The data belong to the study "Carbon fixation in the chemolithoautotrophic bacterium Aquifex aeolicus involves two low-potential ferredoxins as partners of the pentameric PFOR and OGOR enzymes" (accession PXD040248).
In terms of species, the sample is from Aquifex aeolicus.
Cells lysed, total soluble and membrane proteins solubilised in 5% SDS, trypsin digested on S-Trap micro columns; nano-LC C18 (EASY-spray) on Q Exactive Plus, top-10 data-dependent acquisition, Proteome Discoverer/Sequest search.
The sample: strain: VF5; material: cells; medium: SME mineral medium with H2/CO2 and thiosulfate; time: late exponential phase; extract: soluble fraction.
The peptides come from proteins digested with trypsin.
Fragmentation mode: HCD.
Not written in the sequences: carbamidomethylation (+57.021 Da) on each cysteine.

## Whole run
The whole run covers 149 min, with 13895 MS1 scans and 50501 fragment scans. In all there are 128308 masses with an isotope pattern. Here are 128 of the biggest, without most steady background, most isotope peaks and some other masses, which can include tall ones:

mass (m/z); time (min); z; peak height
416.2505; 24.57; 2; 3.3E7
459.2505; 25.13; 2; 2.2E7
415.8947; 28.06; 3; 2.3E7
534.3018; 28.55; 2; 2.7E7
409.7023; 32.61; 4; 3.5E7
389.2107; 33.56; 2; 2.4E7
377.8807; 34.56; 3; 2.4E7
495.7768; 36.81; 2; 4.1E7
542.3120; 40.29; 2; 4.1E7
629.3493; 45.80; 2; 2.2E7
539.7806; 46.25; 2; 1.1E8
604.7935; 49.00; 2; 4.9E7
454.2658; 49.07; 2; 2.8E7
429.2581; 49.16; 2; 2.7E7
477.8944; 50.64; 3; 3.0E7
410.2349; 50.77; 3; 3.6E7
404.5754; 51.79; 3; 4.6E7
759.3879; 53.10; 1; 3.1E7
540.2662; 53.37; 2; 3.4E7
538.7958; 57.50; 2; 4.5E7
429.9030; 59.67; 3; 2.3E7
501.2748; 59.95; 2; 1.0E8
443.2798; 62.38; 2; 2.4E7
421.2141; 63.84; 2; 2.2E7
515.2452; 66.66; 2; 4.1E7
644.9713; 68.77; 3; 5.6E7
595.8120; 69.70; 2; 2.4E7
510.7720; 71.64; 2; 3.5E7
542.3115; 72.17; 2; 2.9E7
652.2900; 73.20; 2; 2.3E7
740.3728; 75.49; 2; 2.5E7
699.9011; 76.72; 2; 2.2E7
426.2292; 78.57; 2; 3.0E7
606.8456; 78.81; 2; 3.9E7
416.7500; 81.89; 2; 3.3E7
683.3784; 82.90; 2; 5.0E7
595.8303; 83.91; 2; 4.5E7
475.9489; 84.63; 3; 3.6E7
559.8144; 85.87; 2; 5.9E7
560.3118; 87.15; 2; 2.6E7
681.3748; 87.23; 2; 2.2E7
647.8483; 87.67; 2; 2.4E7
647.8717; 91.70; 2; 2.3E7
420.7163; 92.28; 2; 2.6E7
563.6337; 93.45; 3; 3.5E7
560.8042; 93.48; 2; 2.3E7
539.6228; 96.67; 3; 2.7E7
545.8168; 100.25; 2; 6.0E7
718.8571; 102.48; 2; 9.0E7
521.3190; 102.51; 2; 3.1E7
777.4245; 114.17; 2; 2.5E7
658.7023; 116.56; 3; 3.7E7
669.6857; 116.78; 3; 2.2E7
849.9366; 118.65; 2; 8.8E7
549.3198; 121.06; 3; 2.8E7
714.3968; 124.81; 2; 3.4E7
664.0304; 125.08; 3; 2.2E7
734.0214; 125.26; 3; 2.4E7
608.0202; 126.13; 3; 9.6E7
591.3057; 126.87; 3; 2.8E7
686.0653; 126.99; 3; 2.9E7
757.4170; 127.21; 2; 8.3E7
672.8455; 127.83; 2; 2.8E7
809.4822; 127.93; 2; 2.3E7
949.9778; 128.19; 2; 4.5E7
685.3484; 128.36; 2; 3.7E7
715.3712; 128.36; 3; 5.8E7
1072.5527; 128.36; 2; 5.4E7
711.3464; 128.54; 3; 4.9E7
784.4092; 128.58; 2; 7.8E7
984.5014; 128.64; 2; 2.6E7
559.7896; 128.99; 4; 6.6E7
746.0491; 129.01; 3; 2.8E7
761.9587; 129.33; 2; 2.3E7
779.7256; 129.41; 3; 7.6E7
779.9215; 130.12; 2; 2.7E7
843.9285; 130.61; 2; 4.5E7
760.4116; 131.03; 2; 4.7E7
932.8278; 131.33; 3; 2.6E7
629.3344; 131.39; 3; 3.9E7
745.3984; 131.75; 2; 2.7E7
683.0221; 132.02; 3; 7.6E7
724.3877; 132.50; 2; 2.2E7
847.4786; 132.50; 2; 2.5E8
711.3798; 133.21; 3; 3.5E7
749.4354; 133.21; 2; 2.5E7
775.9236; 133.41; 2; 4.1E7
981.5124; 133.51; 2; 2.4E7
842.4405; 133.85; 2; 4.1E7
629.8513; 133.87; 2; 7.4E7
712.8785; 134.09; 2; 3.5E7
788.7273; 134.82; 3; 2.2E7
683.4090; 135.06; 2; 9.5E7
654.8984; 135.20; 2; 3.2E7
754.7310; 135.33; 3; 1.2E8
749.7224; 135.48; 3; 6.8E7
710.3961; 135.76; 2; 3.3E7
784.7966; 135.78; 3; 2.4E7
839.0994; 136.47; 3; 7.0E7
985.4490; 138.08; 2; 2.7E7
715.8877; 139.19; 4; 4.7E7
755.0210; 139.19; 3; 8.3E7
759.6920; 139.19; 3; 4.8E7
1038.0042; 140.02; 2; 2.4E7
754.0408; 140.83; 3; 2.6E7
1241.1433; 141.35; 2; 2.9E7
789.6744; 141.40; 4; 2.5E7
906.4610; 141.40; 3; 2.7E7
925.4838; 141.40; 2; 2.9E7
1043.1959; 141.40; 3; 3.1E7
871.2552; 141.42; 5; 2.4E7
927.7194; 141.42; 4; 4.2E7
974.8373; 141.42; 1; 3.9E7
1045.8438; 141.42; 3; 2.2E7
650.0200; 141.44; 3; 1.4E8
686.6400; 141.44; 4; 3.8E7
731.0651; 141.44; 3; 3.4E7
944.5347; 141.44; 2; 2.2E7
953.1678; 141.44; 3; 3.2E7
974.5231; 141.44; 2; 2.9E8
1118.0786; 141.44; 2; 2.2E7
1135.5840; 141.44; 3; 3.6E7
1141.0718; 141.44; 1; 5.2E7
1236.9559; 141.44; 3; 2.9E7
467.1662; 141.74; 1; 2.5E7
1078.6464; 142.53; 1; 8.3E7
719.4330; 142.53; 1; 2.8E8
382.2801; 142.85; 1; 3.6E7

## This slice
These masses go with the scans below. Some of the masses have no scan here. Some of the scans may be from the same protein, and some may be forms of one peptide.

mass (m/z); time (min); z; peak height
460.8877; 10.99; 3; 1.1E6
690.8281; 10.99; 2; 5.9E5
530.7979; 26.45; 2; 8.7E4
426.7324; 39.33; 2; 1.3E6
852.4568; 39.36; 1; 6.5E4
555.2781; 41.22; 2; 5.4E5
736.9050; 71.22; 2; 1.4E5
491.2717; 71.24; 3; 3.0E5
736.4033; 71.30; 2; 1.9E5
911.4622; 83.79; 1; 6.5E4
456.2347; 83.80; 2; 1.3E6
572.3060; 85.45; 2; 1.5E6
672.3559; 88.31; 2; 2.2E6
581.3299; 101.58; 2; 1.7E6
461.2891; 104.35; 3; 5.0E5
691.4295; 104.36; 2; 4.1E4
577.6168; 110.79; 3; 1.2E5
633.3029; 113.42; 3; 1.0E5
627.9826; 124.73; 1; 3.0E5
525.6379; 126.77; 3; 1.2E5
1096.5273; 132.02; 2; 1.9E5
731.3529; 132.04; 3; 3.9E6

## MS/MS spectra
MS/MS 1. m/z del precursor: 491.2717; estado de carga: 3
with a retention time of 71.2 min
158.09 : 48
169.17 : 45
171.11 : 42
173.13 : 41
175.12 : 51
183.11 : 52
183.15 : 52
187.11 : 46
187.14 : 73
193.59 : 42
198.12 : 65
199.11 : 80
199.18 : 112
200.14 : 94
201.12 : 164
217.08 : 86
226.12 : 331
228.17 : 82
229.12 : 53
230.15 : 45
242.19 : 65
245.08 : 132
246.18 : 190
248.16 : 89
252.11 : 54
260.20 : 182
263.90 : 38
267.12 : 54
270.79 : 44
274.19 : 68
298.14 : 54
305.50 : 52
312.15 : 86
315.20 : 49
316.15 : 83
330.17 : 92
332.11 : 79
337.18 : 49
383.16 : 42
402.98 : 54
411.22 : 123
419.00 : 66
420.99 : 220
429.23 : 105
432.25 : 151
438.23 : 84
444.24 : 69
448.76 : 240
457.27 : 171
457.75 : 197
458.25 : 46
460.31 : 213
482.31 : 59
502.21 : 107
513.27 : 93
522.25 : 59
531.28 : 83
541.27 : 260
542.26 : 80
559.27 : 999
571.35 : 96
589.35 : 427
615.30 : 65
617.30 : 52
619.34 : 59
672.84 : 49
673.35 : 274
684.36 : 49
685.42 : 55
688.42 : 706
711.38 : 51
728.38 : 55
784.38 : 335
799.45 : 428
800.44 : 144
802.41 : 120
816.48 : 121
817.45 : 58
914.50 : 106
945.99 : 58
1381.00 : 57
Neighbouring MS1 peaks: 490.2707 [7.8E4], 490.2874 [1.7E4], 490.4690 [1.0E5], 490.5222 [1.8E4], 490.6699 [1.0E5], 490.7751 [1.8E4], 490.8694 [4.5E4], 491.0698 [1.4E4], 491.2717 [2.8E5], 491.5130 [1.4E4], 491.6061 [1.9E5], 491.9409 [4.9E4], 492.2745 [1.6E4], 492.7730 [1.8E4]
Candidate: KVSEDPQVESLIK
Posterior probability: 99%
Lower-ranked matches: none
Peak labels: 173.13 -> int(SL-28); 183.11 -> int(SL-18); 187.11 -> int(VS); 187.14 -> y3(2+); 198.12 -> int(PQ-28); 201.12 -> int(SL); 217.08 -> int(SE); 226.12 -> int(PQ); 228.17 -> b2; 229.12 -> int(VE); 242.19 -> y2-18; 245.08 -> int(ED); 260.20 -> y2; 298.14 -> int(VSE-18); 312.15 -> int(ESL-18); 315.20 -> b3; 316.15 -> int(VSE); 330.17 -> int(ESL); 332.11 -> int(SED); 429.23 -> int(VESL); 444.24 -> b4; 448.76 -> y8-17(2+); 457.27 -> y8(2+); 460.31 -> y4; 531.28 -> a5; 541.27 -> b5-18; 559.27 -> b5; 571.35 -> y5-18; 589.35 -> y5; 688.42 -> y6; 784.38 -> b7; 799.45 -> y7-17; 816.48 -> y7

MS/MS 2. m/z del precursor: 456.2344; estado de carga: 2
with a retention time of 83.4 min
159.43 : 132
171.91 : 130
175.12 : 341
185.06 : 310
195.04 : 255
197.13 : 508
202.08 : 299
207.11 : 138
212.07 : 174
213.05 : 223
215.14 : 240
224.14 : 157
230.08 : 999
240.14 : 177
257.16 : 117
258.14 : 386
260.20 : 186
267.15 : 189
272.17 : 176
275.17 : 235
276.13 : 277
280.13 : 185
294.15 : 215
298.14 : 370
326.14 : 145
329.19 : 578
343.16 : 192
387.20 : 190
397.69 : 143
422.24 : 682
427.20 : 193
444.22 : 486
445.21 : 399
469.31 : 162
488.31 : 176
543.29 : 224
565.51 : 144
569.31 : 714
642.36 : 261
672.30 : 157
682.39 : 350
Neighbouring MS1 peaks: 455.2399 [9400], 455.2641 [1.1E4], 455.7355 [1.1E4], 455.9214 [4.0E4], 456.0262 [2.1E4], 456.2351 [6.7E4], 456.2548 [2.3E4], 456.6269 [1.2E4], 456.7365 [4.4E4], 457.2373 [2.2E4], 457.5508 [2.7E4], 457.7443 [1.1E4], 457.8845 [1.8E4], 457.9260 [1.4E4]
Candidate: DNLFFQK
Posterior probability: 98%
Lower-ranked matches: none
Peak labels: 202.08 -> a2; 212.07 -> b2-18; 213.05 -> b2-17; 230.08 -> b2; 257.16 -> y2-18; 258.14 -> y2-17; 275.17 -> y2; 326.14 -> b3-17; 343.16 -> b3; 422.24 -> y3; 569.31 -> y4; 682.39 -> y5
Likely co-fragmented peptide: AAIPNSGIVVDGPR (3+, m/z 455.92): 175.12 -> y1; 272.17 -> y2; 329.19 -> y3; 444.22 -> y4; 543.29 -> y5; 642.36 -> y6

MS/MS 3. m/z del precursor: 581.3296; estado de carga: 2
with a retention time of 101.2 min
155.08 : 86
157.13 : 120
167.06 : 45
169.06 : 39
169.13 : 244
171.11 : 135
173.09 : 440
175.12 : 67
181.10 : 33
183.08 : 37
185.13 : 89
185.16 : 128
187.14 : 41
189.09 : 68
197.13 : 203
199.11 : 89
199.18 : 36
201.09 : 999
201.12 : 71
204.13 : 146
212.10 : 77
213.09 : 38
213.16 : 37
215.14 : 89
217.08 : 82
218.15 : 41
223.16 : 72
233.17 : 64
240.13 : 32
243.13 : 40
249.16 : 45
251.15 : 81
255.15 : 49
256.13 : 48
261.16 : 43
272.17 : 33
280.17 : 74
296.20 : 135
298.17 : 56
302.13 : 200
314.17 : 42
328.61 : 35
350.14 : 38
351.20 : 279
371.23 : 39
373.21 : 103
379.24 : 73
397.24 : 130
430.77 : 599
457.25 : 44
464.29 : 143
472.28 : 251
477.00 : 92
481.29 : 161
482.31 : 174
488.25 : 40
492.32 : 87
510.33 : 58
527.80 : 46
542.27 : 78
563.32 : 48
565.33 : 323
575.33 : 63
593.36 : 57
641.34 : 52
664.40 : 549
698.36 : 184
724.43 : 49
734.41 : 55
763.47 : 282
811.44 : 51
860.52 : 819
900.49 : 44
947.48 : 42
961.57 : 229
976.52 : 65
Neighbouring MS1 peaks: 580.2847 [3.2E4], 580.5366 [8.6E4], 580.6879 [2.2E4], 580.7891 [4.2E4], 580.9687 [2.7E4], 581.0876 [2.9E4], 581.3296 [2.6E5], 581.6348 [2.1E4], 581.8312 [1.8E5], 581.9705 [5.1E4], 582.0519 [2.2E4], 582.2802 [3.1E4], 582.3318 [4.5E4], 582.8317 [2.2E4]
Candidate: AETPVVTIFGK
Posterior probability: 99%
Lower-ranked matches: none
Peak labels: 169.13 -> int(PV-28); 171.11 -> int(TP-28); 173.09 -> a2; 181.10 -> int(TP-18); 183.08 -> b2-18; 187.14 -> int(TI-28); 197.13 -> int(PV); 199.11 -> int(TP); 201.09 -> b2; 201.12 -> int(VT); 204.13 -> y2; 215.14 -> int(TI); 233.17 -> int(IF-28); 261.16 -> int(IF); 280.17 -> int(TPV-18); 296.20 -> int(PVV); 298.17 -> int(TPV); 302.13 -> b3; 351.20 -> y3; 397.24 -> int(TPVV); 430.77 -> y8(2+); 464.29 -> y4; 472.28 -> y9-18(2+); 481.29 -> y9(2+); 510.33 -> int(PVVTI); 565.33 -> y5; 664.40 -> y6; 763.47 -> y7; 860.52 -> y8; 961.57 -> y9

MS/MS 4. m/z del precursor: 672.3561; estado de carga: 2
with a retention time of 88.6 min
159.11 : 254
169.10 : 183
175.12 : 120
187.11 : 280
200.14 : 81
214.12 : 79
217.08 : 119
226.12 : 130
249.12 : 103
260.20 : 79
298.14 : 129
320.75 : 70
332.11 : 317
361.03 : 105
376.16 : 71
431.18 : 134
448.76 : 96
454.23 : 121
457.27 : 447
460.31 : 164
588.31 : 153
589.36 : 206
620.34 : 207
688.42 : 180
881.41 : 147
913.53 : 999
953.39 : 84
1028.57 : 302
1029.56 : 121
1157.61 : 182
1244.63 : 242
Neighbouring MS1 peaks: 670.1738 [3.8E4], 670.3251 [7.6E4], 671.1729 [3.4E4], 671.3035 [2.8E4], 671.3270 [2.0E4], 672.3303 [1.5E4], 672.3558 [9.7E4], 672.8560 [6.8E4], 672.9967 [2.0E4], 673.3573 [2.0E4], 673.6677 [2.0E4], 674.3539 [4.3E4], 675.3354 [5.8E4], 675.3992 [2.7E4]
Compared with scan 1, this peptide measures about 128.10 Da lighter. The peaks in common include that scan's y2, y4, y5, y6 and y8(2+). Moved by the same mass: that scan's b3 to 187.11 (b2 here), b5 to 431.18 (b4 here).
Candidate: VSEDPQVESLIK
Posterior probability: 99%
Lower-ranked matches: none
Peak labels: 159.11 -> a2; 169.10 -> b2-18; 187.11 -> b2; 217.08 -> int(SE); 226.12 -> int(PQ); 260.20 -> y2; 298.14 -> b3-18; 332.11 -> int(SED); 431.18 -> b4; 448.76 -> y8-17(2+); 454.23 -> int(PQVE); 457.27 -> y8(2+); 460.31 -> y4; 589.36 -> y5; 688.42 -> y6; 913.53 -> y8; 1028.57 -> y9; 1157.61 -> y10; 1244.63 -> y11

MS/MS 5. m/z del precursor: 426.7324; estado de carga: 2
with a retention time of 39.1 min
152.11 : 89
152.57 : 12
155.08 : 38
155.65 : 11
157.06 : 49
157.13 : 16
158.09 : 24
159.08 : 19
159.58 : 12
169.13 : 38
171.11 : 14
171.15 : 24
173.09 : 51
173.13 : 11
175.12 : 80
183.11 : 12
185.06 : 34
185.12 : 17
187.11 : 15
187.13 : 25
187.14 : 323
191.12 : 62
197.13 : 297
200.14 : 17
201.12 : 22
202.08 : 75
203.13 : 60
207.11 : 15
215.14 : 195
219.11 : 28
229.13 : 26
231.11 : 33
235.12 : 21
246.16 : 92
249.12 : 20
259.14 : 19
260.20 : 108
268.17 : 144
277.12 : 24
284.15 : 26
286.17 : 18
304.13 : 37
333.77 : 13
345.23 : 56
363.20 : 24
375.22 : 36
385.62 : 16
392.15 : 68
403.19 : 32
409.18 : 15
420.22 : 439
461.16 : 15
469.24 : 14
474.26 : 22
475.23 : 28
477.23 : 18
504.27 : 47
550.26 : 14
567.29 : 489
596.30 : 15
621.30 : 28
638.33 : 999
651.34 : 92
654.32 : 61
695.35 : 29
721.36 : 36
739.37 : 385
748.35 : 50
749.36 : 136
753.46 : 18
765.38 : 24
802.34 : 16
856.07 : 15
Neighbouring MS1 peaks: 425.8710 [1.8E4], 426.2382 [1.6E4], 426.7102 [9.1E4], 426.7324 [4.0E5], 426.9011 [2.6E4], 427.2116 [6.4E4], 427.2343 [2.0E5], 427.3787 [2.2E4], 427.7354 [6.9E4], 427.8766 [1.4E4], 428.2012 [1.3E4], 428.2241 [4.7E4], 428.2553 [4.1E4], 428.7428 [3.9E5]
Candidate: LTAFGSTR
Posterior probability: 99%
Lower-ranked matches: none
Peak labels: 155.08 -> int(TA-18); 158.09 -> y1-17; 173.09 -> int(TA); 175.12 -> y1; 187.14 -> a2; 191.12 -> int(AF-28); 197.13 -> b2-18; 215.14 -> b2; 219.11 -> int(AF); 259.14 -> y2-17; 268.17 -> b3-18; 284.15 -> y5(2+); 286.17 -> b3; 363.20 -> y3; 403.19 -> y4-17; 420.22 -> y4; 550.26 -> y5-17; 567.29 -> y5; 621.30 -> y6-17; 638.33 -> y6; 721.36 -> y7-18; 739.37 -> y7

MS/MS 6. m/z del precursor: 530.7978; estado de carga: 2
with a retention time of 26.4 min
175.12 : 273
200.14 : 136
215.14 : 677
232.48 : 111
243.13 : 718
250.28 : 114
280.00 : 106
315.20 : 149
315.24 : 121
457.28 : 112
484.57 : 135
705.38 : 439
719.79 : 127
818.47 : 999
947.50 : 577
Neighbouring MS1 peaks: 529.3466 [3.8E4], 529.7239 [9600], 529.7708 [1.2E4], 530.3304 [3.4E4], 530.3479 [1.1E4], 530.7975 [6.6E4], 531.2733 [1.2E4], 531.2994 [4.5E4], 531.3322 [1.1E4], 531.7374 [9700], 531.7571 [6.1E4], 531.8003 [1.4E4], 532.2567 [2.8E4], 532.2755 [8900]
Candidate: IELTEEAKK
Posterior probability: 85%
Lower-ranked matches: something unlisted [15%]
Peak labels: 200.14 -> int(AK); 215.14 -> a2; 243.13 -> b2; 457.28 -> y4-18; 705.38 -> y6; 818.47 -> y7; 947.50 -> y8

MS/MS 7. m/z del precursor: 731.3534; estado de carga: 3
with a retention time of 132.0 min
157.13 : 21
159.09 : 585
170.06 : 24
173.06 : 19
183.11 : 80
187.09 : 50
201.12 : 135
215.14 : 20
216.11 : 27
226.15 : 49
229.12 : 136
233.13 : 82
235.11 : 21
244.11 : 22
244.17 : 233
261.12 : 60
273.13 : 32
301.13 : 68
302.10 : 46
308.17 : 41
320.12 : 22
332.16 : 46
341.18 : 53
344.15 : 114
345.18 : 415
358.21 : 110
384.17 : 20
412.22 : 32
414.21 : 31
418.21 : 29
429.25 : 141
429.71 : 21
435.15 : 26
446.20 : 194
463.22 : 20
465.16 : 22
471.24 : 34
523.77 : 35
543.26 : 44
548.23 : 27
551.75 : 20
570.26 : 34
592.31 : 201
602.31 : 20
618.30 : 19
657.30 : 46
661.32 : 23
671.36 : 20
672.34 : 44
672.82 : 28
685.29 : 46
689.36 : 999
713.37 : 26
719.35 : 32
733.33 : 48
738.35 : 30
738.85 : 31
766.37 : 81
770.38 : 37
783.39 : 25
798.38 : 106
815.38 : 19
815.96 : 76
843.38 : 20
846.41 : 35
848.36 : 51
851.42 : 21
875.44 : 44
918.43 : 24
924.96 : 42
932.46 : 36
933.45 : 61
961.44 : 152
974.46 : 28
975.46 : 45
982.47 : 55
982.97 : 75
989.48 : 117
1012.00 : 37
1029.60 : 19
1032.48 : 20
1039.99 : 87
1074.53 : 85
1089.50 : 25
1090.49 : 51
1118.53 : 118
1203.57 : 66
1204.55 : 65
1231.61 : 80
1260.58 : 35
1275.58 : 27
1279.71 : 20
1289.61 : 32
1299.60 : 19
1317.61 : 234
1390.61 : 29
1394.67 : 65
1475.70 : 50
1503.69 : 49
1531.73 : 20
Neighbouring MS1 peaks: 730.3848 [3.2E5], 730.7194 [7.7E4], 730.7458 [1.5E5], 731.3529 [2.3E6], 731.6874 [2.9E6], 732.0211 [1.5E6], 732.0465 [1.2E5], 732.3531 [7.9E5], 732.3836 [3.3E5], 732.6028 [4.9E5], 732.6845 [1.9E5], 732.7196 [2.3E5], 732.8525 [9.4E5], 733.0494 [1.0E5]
Candidate: LDDFGIHYIEGGWPYANPK
Posterior probability: 99%
Lower-ranked matches: none
Peak labels: 159.09 -> Imm-W; 201.12 -> a2; 216.11 -> int(GW-28); 226.15 -> y2-18; 229.12 -> b2; 233.13 -> int(PY-28); 235.11 -> int(YA); 244.11 -> int(GW); 244.17 -> y2; 261.12 -> int(PY); 273.13 -> int(HY-28); 301.13 -> int(HY); 308.17 -> int(GIH); 320.12 -> int(DFG); 332.16 -> int(PYA); 341.18 -> y3-17; 344.15 -> b3; 345.18 -> y6(2+); 358.21 -> y3; 412.22 -> y4-17; 414.21 -> int(IHY); 429.25 -> y4; 429.71 -> y7-17(2+); 435.15 -> int(DDFG); 446.20 -> int(PYAN); 463.22 -> int(YIEG); 471.24 -> int(GIHY); 543.26 -> int(HYIE); 548.23 -> b5; 592.31 -> y5; 661.32 -> b6; 672.34 -> y6-17; 689.36 -> y6; 766.37 -> y13(2+); 770.38 -> a7; 798.38 -> b7; 851.42 -> y15(2+); 875.44 -> y7; 924.96 -> y16(2+); 932.46 -> y8; 933.45 -> a8; 961.44 -> b8; 982.47 -> y17(2+); 982.97 -> y17(2+) iso1; 989.48 -> y9; 1039.99 -> y18(2+); 1074.53 -> b9; 1118.53 -> y10; 1203.57 -> b10; 1231.61 -> y11; 1260.58 -> b11; 1289.61 -> a12; 1299.60 -> b12-18; 1317.61 -> b12; 1394.67 -> y12; 1475.70 -> a13; 1503.69 -> b13; 1531.73 -> y13

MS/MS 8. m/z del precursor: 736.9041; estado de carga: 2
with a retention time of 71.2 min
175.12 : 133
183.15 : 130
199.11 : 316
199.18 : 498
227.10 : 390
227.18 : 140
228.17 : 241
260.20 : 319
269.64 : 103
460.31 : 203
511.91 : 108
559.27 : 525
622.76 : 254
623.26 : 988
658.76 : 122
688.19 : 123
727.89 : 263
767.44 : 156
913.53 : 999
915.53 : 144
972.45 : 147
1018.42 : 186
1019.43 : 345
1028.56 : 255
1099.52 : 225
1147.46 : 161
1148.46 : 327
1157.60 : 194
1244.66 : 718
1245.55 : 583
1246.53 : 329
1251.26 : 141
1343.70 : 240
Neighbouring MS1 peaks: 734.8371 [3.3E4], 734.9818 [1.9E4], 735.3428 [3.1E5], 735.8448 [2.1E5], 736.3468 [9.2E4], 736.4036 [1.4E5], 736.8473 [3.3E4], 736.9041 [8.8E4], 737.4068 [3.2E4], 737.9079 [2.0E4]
Candidate: KVSEDPQVESLIK isolated at M+1
Posterior probability: 99%
Lower-ranked matches: none
Peak labels: 199.18 -> int(LI-28); 227.18 -> int(LI); 228.17 -> b2; 260.20 -> y2; 460.31 -> y4; 559.27 -> b5; 727.89 -> p-17(2+); 913.53 -> y8; 1028.56 -> y9; 1099.52 -> b10; 1157.60 -> y10; 1244.66 -> y11; 1343.70 -> y12

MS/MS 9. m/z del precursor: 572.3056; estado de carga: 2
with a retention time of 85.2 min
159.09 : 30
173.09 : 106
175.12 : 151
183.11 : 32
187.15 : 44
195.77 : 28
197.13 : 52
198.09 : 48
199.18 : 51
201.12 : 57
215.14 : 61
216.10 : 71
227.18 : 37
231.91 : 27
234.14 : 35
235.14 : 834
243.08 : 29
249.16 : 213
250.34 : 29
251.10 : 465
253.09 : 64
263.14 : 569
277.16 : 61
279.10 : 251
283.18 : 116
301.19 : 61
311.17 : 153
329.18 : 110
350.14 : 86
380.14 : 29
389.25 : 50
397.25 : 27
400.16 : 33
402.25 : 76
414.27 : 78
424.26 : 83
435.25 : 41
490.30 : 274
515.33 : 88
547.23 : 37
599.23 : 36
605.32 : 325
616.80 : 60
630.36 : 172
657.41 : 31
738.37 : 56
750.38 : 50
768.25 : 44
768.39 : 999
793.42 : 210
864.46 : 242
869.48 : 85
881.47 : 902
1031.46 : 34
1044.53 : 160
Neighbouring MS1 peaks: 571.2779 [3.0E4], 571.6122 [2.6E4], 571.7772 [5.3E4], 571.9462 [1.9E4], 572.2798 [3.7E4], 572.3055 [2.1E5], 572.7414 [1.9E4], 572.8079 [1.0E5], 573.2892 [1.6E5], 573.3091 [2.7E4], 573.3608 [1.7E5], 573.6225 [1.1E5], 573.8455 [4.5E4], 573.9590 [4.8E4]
Candidate: VYIYDTTLR
Posterior probability: 99%
Lower-ranked matches: none
Peak labels: 175.12 -> y1; 187.15 -> int(TL-28); 197.13 -> int(TL-18); 215.14 -> int(TL); 235.14 -> a2; 249.16 -> int(YI-28); 251.10 -> int(YD-28); 263.14 -> b2; 277.16 -> int(YI); 279.10 -> int(YD); 380.14 -> int(YDT); 389.25 -> y3; 490.30 -> y4; 605.32 -> y5; 750.38 -> y6-18; 768.39 -> y6; 881.47 -> y7; 1044.53 -> y8

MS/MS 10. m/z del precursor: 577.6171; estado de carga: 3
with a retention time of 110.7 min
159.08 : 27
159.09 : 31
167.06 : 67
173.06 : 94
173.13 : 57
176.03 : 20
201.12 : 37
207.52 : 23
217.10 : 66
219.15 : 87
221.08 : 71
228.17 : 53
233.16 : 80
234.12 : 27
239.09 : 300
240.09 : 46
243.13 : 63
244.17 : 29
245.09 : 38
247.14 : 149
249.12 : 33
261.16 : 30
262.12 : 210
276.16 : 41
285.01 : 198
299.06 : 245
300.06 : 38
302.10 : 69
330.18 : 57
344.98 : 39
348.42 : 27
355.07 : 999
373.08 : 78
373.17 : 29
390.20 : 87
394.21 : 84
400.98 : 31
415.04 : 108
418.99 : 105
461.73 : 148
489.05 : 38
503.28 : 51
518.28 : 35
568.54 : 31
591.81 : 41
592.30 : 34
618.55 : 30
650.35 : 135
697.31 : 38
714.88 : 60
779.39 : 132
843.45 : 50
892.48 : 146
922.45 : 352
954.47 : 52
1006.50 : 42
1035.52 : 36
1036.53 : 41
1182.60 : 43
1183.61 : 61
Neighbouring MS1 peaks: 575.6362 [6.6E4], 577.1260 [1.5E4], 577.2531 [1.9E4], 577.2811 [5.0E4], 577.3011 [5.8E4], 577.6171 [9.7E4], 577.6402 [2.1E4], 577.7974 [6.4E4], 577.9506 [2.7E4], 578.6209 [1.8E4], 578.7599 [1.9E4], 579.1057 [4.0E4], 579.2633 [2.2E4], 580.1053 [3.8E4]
Candidate: DGEFVFIPKEEYEK isolated at M+1
Posterior probability: 99%
Lower-ranked matches: none
Peak labels: 173.06 -> b2; 276.16 -> y2; 302.10 -> b3; 461.73 -> y7(2+); 518.28 -> y8(2+); 591.81 -> y9(2+); 697.31 -> y5; 714.88 -> y11(2+); 779.39 -> y12(2+); 922.45 -> y7; 1035.52 -> y8; 1036.53 -> y8 iso1; 1182.60 -> y9; 1183.61 -> y9 iso1

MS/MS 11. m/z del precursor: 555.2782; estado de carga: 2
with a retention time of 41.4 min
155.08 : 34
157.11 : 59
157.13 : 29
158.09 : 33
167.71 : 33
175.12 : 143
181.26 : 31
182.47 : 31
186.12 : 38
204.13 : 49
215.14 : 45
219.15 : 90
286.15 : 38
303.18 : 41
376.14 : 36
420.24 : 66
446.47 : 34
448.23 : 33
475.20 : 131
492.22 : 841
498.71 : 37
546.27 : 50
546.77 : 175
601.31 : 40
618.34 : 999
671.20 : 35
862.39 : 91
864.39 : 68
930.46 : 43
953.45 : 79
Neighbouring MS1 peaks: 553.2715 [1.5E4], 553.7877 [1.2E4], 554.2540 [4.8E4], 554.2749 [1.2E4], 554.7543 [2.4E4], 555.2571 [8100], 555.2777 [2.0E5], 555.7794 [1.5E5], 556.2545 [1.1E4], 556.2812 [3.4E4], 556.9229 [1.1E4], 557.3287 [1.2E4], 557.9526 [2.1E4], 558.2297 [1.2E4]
Candidate: RGYDPAFGAR
Posterior probability: 99%
Lower-ranked matches: none
Peak labels: 157.11 -> y1-18; 158.09 -> y1-17; 175.12 -> y1; 286.15 -> y3-17; 303.18 -> y3; 475.20 -> b4-17; 492.22 -> b4; 546.27 -> p-18(2+); 546.77 -> p-17(2+); 601.31 -> y6-17; 618.34 -> y6; 864.39 -> b8; 953.45 -> y9

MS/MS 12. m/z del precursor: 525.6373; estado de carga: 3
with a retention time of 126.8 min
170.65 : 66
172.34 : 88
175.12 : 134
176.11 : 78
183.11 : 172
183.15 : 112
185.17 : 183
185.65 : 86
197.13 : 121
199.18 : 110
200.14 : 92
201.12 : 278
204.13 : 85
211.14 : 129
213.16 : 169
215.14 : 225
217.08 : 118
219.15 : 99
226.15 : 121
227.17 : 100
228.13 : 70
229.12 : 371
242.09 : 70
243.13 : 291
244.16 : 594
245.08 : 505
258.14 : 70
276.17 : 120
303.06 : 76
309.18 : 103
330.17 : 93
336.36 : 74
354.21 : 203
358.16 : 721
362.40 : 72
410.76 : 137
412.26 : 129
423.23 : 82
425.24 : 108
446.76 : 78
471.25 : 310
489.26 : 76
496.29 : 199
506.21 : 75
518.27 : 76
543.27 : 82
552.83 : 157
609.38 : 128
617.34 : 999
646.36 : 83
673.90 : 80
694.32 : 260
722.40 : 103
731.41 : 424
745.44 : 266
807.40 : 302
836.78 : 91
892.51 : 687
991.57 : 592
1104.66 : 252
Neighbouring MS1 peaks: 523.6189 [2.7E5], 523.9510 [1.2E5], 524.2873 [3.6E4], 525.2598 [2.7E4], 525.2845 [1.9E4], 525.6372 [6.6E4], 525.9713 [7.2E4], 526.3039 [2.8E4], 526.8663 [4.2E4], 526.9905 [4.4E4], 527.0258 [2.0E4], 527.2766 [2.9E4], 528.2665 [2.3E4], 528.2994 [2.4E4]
Candidate: IDEIIVFKPLTMR
Posterior probability: 99%
Lower-ranked matches: none
Peak labels: 175.12 -> y1; 183.15 -> int(PL-28); 185.17 -> int(IV-28); 197.13 -> int(LT-18); 199.18 -> int(II-28); 201.12 -> a2; 211.14 -> int(PL); 213.16 -> int(IV); 215.14 -> int(LT); 217.08 -> int(DE-28); 226.15 -> int(KP); 227.17 -> int(II); 229.12 -> b2; 243.13 -> int(EI); 245.08 -> int(DE); 276.17 -> int(FK); 309.18 -> y5(2+); 330.17 -> a3; 358.16 -> b3; 446.76 -> y7(2+); 471.25 -> b4; 496.29 -> y8(2+); 552.83 -> y9(2+); 609.38 -> y10(2+); 617.34 -> y5; 673.90 -> y11(2+); 722.40 -> y12-18(2+); 731.41 -> y12(2+); 745.44 -> y6; 892.51 -> y7; 991.57 -> y8; 1104.66 -> y9

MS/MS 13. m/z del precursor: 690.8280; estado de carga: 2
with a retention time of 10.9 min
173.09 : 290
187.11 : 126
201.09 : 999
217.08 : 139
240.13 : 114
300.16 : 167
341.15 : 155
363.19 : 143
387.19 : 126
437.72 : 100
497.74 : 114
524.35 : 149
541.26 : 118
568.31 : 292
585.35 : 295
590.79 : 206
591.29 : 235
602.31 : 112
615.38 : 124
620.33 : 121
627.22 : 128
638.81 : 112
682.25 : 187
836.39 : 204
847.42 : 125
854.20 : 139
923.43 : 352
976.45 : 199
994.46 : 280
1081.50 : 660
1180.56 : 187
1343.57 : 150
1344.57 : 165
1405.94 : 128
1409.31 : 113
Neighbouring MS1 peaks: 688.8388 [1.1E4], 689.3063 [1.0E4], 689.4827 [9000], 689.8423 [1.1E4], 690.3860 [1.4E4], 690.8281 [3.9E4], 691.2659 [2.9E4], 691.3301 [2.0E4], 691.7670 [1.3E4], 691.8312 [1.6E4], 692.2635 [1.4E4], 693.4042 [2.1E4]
Candidate: AEVSASSEEKKES
Posterior probability: 99%
Lower-ranked matches: none
Peak labels: 173.09 -> a2; 187.11 -> int(VS); 201.09 -> b2; 217.08 -> y2-18; 300.16 -> b3; 363.19 -> y3; 387.19 -> b4; 497.74 -> y9(2+); 541.26 -> y10(2+); 590.79 -> y11(2+); 591.29 -> y11(2+) iso1; 602.31 -> y5-18; 620.33 -> y5; 836.39 -> y7; 923.43 -> y8; 976.45 -> y9-18; 994.46 -> y9; 1081.50 -> y10; 1180.56 -> y11

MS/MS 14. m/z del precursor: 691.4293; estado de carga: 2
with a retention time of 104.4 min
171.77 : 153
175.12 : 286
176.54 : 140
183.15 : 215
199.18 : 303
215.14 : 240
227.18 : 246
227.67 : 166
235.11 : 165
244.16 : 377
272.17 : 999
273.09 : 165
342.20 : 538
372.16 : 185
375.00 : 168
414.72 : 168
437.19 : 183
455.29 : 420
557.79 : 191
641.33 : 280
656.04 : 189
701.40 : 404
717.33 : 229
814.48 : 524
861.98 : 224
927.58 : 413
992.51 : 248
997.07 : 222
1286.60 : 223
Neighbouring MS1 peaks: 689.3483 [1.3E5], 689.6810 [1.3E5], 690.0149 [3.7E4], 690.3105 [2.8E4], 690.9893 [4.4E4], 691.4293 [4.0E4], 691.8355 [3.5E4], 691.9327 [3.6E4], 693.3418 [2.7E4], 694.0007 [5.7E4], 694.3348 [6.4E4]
Candidate: IIDLLIANVNKR
Posterior probability: 99%
Lower-ranked matches: none
Peak labels: 175.12 -> y1; 199.18 -> a2; 227.18 -> b2; 342.20 -> b3; 455.29 -> b4; 701.40 -> y6; 814.48 -> y7; 927.58 -> y8

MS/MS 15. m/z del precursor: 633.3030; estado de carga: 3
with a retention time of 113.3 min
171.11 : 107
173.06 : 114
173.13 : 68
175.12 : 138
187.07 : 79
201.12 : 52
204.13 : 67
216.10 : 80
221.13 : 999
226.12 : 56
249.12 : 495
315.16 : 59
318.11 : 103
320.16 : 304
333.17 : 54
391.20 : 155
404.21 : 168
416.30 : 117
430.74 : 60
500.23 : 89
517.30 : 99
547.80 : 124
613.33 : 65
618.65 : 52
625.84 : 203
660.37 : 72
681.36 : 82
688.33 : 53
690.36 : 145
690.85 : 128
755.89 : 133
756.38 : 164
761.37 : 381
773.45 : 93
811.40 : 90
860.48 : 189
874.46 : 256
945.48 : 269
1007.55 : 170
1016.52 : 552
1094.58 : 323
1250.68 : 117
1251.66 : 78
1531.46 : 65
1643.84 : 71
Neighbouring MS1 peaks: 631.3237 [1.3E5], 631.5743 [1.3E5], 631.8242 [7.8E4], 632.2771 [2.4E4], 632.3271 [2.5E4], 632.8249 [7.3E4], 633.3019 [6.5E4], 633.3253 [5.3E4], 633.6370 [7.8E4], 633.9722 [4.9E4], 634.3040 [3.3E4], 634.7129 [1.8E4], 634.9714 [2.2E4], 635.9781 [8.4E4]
Candidate: DGSQMEGVSFSLEDKIR
Posterior probability: 99%
Lower-ranked matches: none
Peak labels: 173.06 -> b2; 175.12 -> y1; 318.11 -> int(MEG); 391.20 -> int(GVSF); 416.30 -> y3; 430.74 -> y7(2+); 547.80 -> y9(2+); 625.84 -> y11(2+); 660.37 -> y5; 681.36 -> y12-18(2+); 690.36 -> y12(2+); 755.89 -> y13(2+); 773.45 -> y6; 811.40 -> y14-17(2+); 860.48 -> y7; 1007.55 -> y8; 1094.58 -> y9; 1250.68 -> y11

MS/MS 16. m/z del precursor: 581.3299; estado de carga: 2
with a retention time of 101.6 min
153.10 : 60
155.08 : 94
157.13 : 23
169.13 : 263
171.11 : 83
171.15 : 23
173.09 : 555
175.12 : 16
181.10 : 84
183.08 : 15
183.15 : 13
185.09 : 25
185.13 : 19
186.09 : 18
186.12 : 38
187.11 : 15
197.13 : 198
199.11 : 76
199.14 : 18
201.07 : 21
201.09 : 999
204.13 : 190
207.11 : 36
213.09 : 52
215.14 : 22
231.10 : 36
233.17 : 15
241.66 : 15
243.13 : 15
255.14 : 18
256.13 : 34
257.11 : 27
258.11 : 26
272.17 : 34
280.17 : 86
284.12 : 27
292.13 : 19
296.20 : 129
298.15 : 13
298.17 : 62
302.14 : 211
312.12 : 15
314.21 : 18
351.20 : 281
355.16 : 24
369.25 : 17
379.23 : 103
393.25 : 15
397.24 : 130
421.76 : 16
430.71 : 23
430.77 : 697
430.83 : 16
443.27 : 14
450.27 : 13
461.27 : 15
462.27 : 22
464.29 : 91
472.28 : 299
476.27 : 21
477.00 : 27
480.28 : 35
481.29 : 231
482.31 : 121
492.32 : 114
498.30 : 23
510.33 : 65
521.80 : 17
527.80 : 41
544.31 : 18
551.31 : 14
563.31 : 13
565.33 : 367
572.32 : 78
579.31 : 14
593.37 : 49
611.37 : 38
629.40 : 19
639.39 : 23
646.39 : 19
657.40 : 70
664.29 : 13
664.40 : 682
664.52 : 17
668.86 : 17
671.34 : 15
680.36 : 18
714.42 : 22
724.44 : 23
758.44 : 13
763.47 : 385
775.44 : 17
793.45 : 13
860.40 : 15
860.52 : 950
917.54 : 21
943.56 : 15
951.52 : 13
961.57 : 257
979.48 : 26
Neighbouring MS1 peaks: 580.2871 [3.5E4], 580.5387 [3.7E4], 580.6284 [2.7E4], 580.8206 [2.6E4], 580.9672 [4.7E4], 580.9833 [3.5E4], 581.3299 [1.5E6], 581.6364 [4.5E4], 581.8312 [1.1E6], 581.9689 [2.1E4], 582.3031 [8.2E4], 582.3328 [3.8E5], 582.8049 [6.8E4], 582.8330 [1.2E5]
The same precursor as scan 3 and at about the same time. The peaks in common include that scan's y4, y5, y6, y7, y8, y8(2+), y9 and y9(2+).
Candidate: AETPVVTIFGK
Posterior probability: 99%
Lower-ranked matches: none
Peak labels: 169.13 -> int(PV-28); 171.11 -> int(TP-28); 171.15 -> int(VV-28); 173.09 -> a2; 181.10 -> int(TP-18); 183.08 -> b2-18; 186.12 -> y2-18; 187.11 -> y2-17; 197.13 -> int(PV); 199.11 -> int(TP); 199.14 -> int(VV); 201.09 -> b2; 204.13 -> y2; 213.09 -> int(ET-18); 215.14 -> int(TI); 231.10 -> int(ET); 280.17 -> int(TPV-18); 284.12 -> b3-18; 296.20 -> int(PVV); 298.17 -> int(TPV); 302.14 -> b3; 314.21 -> int(VTI); 351.20 -> y3; 397.24 -> int(TPVV); 421.76 -> y8-18(2+); 430.77 -> y8(2+); 461.27 -> int(VTIF); 464.29 -> y4; 472.28 -> y9-18(2+); 481.29 -> y9(2+); 510.33 -> int(PVVTI); 565.33 -> y5; 572.32 -> p-18(2+); 579.31 -> b6-18; 646.39 -> y6-18; 657.40 -> int(PVVTIF); 664.40 -> y6; 680.36 -> b7-18; 763.47 -> y7; 793.45 -> b8-18; 860.52 -> y8; 943.56 -> y9-18; 961.57 -> y9

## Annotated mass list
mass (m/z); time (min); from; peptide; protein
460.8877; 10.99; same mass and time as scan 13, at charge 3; AEVSASSEEKKES; clpB
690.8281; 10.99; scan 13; AEVSASSEEKKES; clpB
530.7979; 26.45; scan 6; IELTEEAKK; clpB
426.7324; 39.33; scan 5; LTAFGSTR; cimA
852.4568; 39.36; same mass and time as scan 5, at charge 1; LTAFGSTR; cimA
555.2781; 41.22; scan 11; RGYDPAFGAR; clpB
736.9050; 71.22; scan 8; KVSEDPQVESLIK isolated at M+1; cimA
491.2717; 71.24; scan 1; KVSEDPQVESLIK; cimA
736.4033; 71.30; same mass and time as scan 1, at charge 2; KVSEDPQVESLIK; cimA
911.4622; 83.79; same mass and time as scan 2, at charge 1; DNLFFQK; cimA
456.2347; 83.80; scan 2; DNLFFQK; cimA
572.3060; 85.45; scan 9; VYIYDTTLR; cimA
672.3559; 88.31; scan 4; VSEDPQVESLIK; cimA
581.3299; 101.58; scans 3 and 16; AETPVVTIFGK; cimA
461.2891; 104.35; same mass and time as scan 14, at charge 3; IIDLLIANVNKR; clpB
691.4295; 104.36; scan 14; IIDLLIANVNKR; clpB
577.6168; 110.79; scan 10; DGEFVFIPKEEYEK isolated at M+1; clpB
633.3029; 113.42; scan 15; DGSQMEGVSFSLEDKIR; cimA
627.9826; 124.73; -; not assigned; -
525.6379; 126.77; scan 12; IDEIIVFKPLTMR; clpB
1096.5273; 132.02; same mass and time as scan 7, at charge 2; LDDFGIHYIEGGWPYANPK; cimA
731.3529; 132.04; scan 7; LDDFGIHYIEGGWPYANPK; cimA

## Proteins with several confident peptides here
- Scans 1, 2, 3, 4, 5, 7, 8, 9, 15 and 16: 8 peptides of (R)-citramalate synthase (cimA, O66682). These scans cover residues 5-30, 35-60, 71-78 and 83-106 of its 528 residues.
- Scans 6, 10, 11, 12, 13 and 14: 6 peptides of Chaperone protein ClpB (clpB, O67588). These scans cover residues 885-897, 902-913, 921-929, 934-943, 978-991 and 994-1006 of its 1006 residues.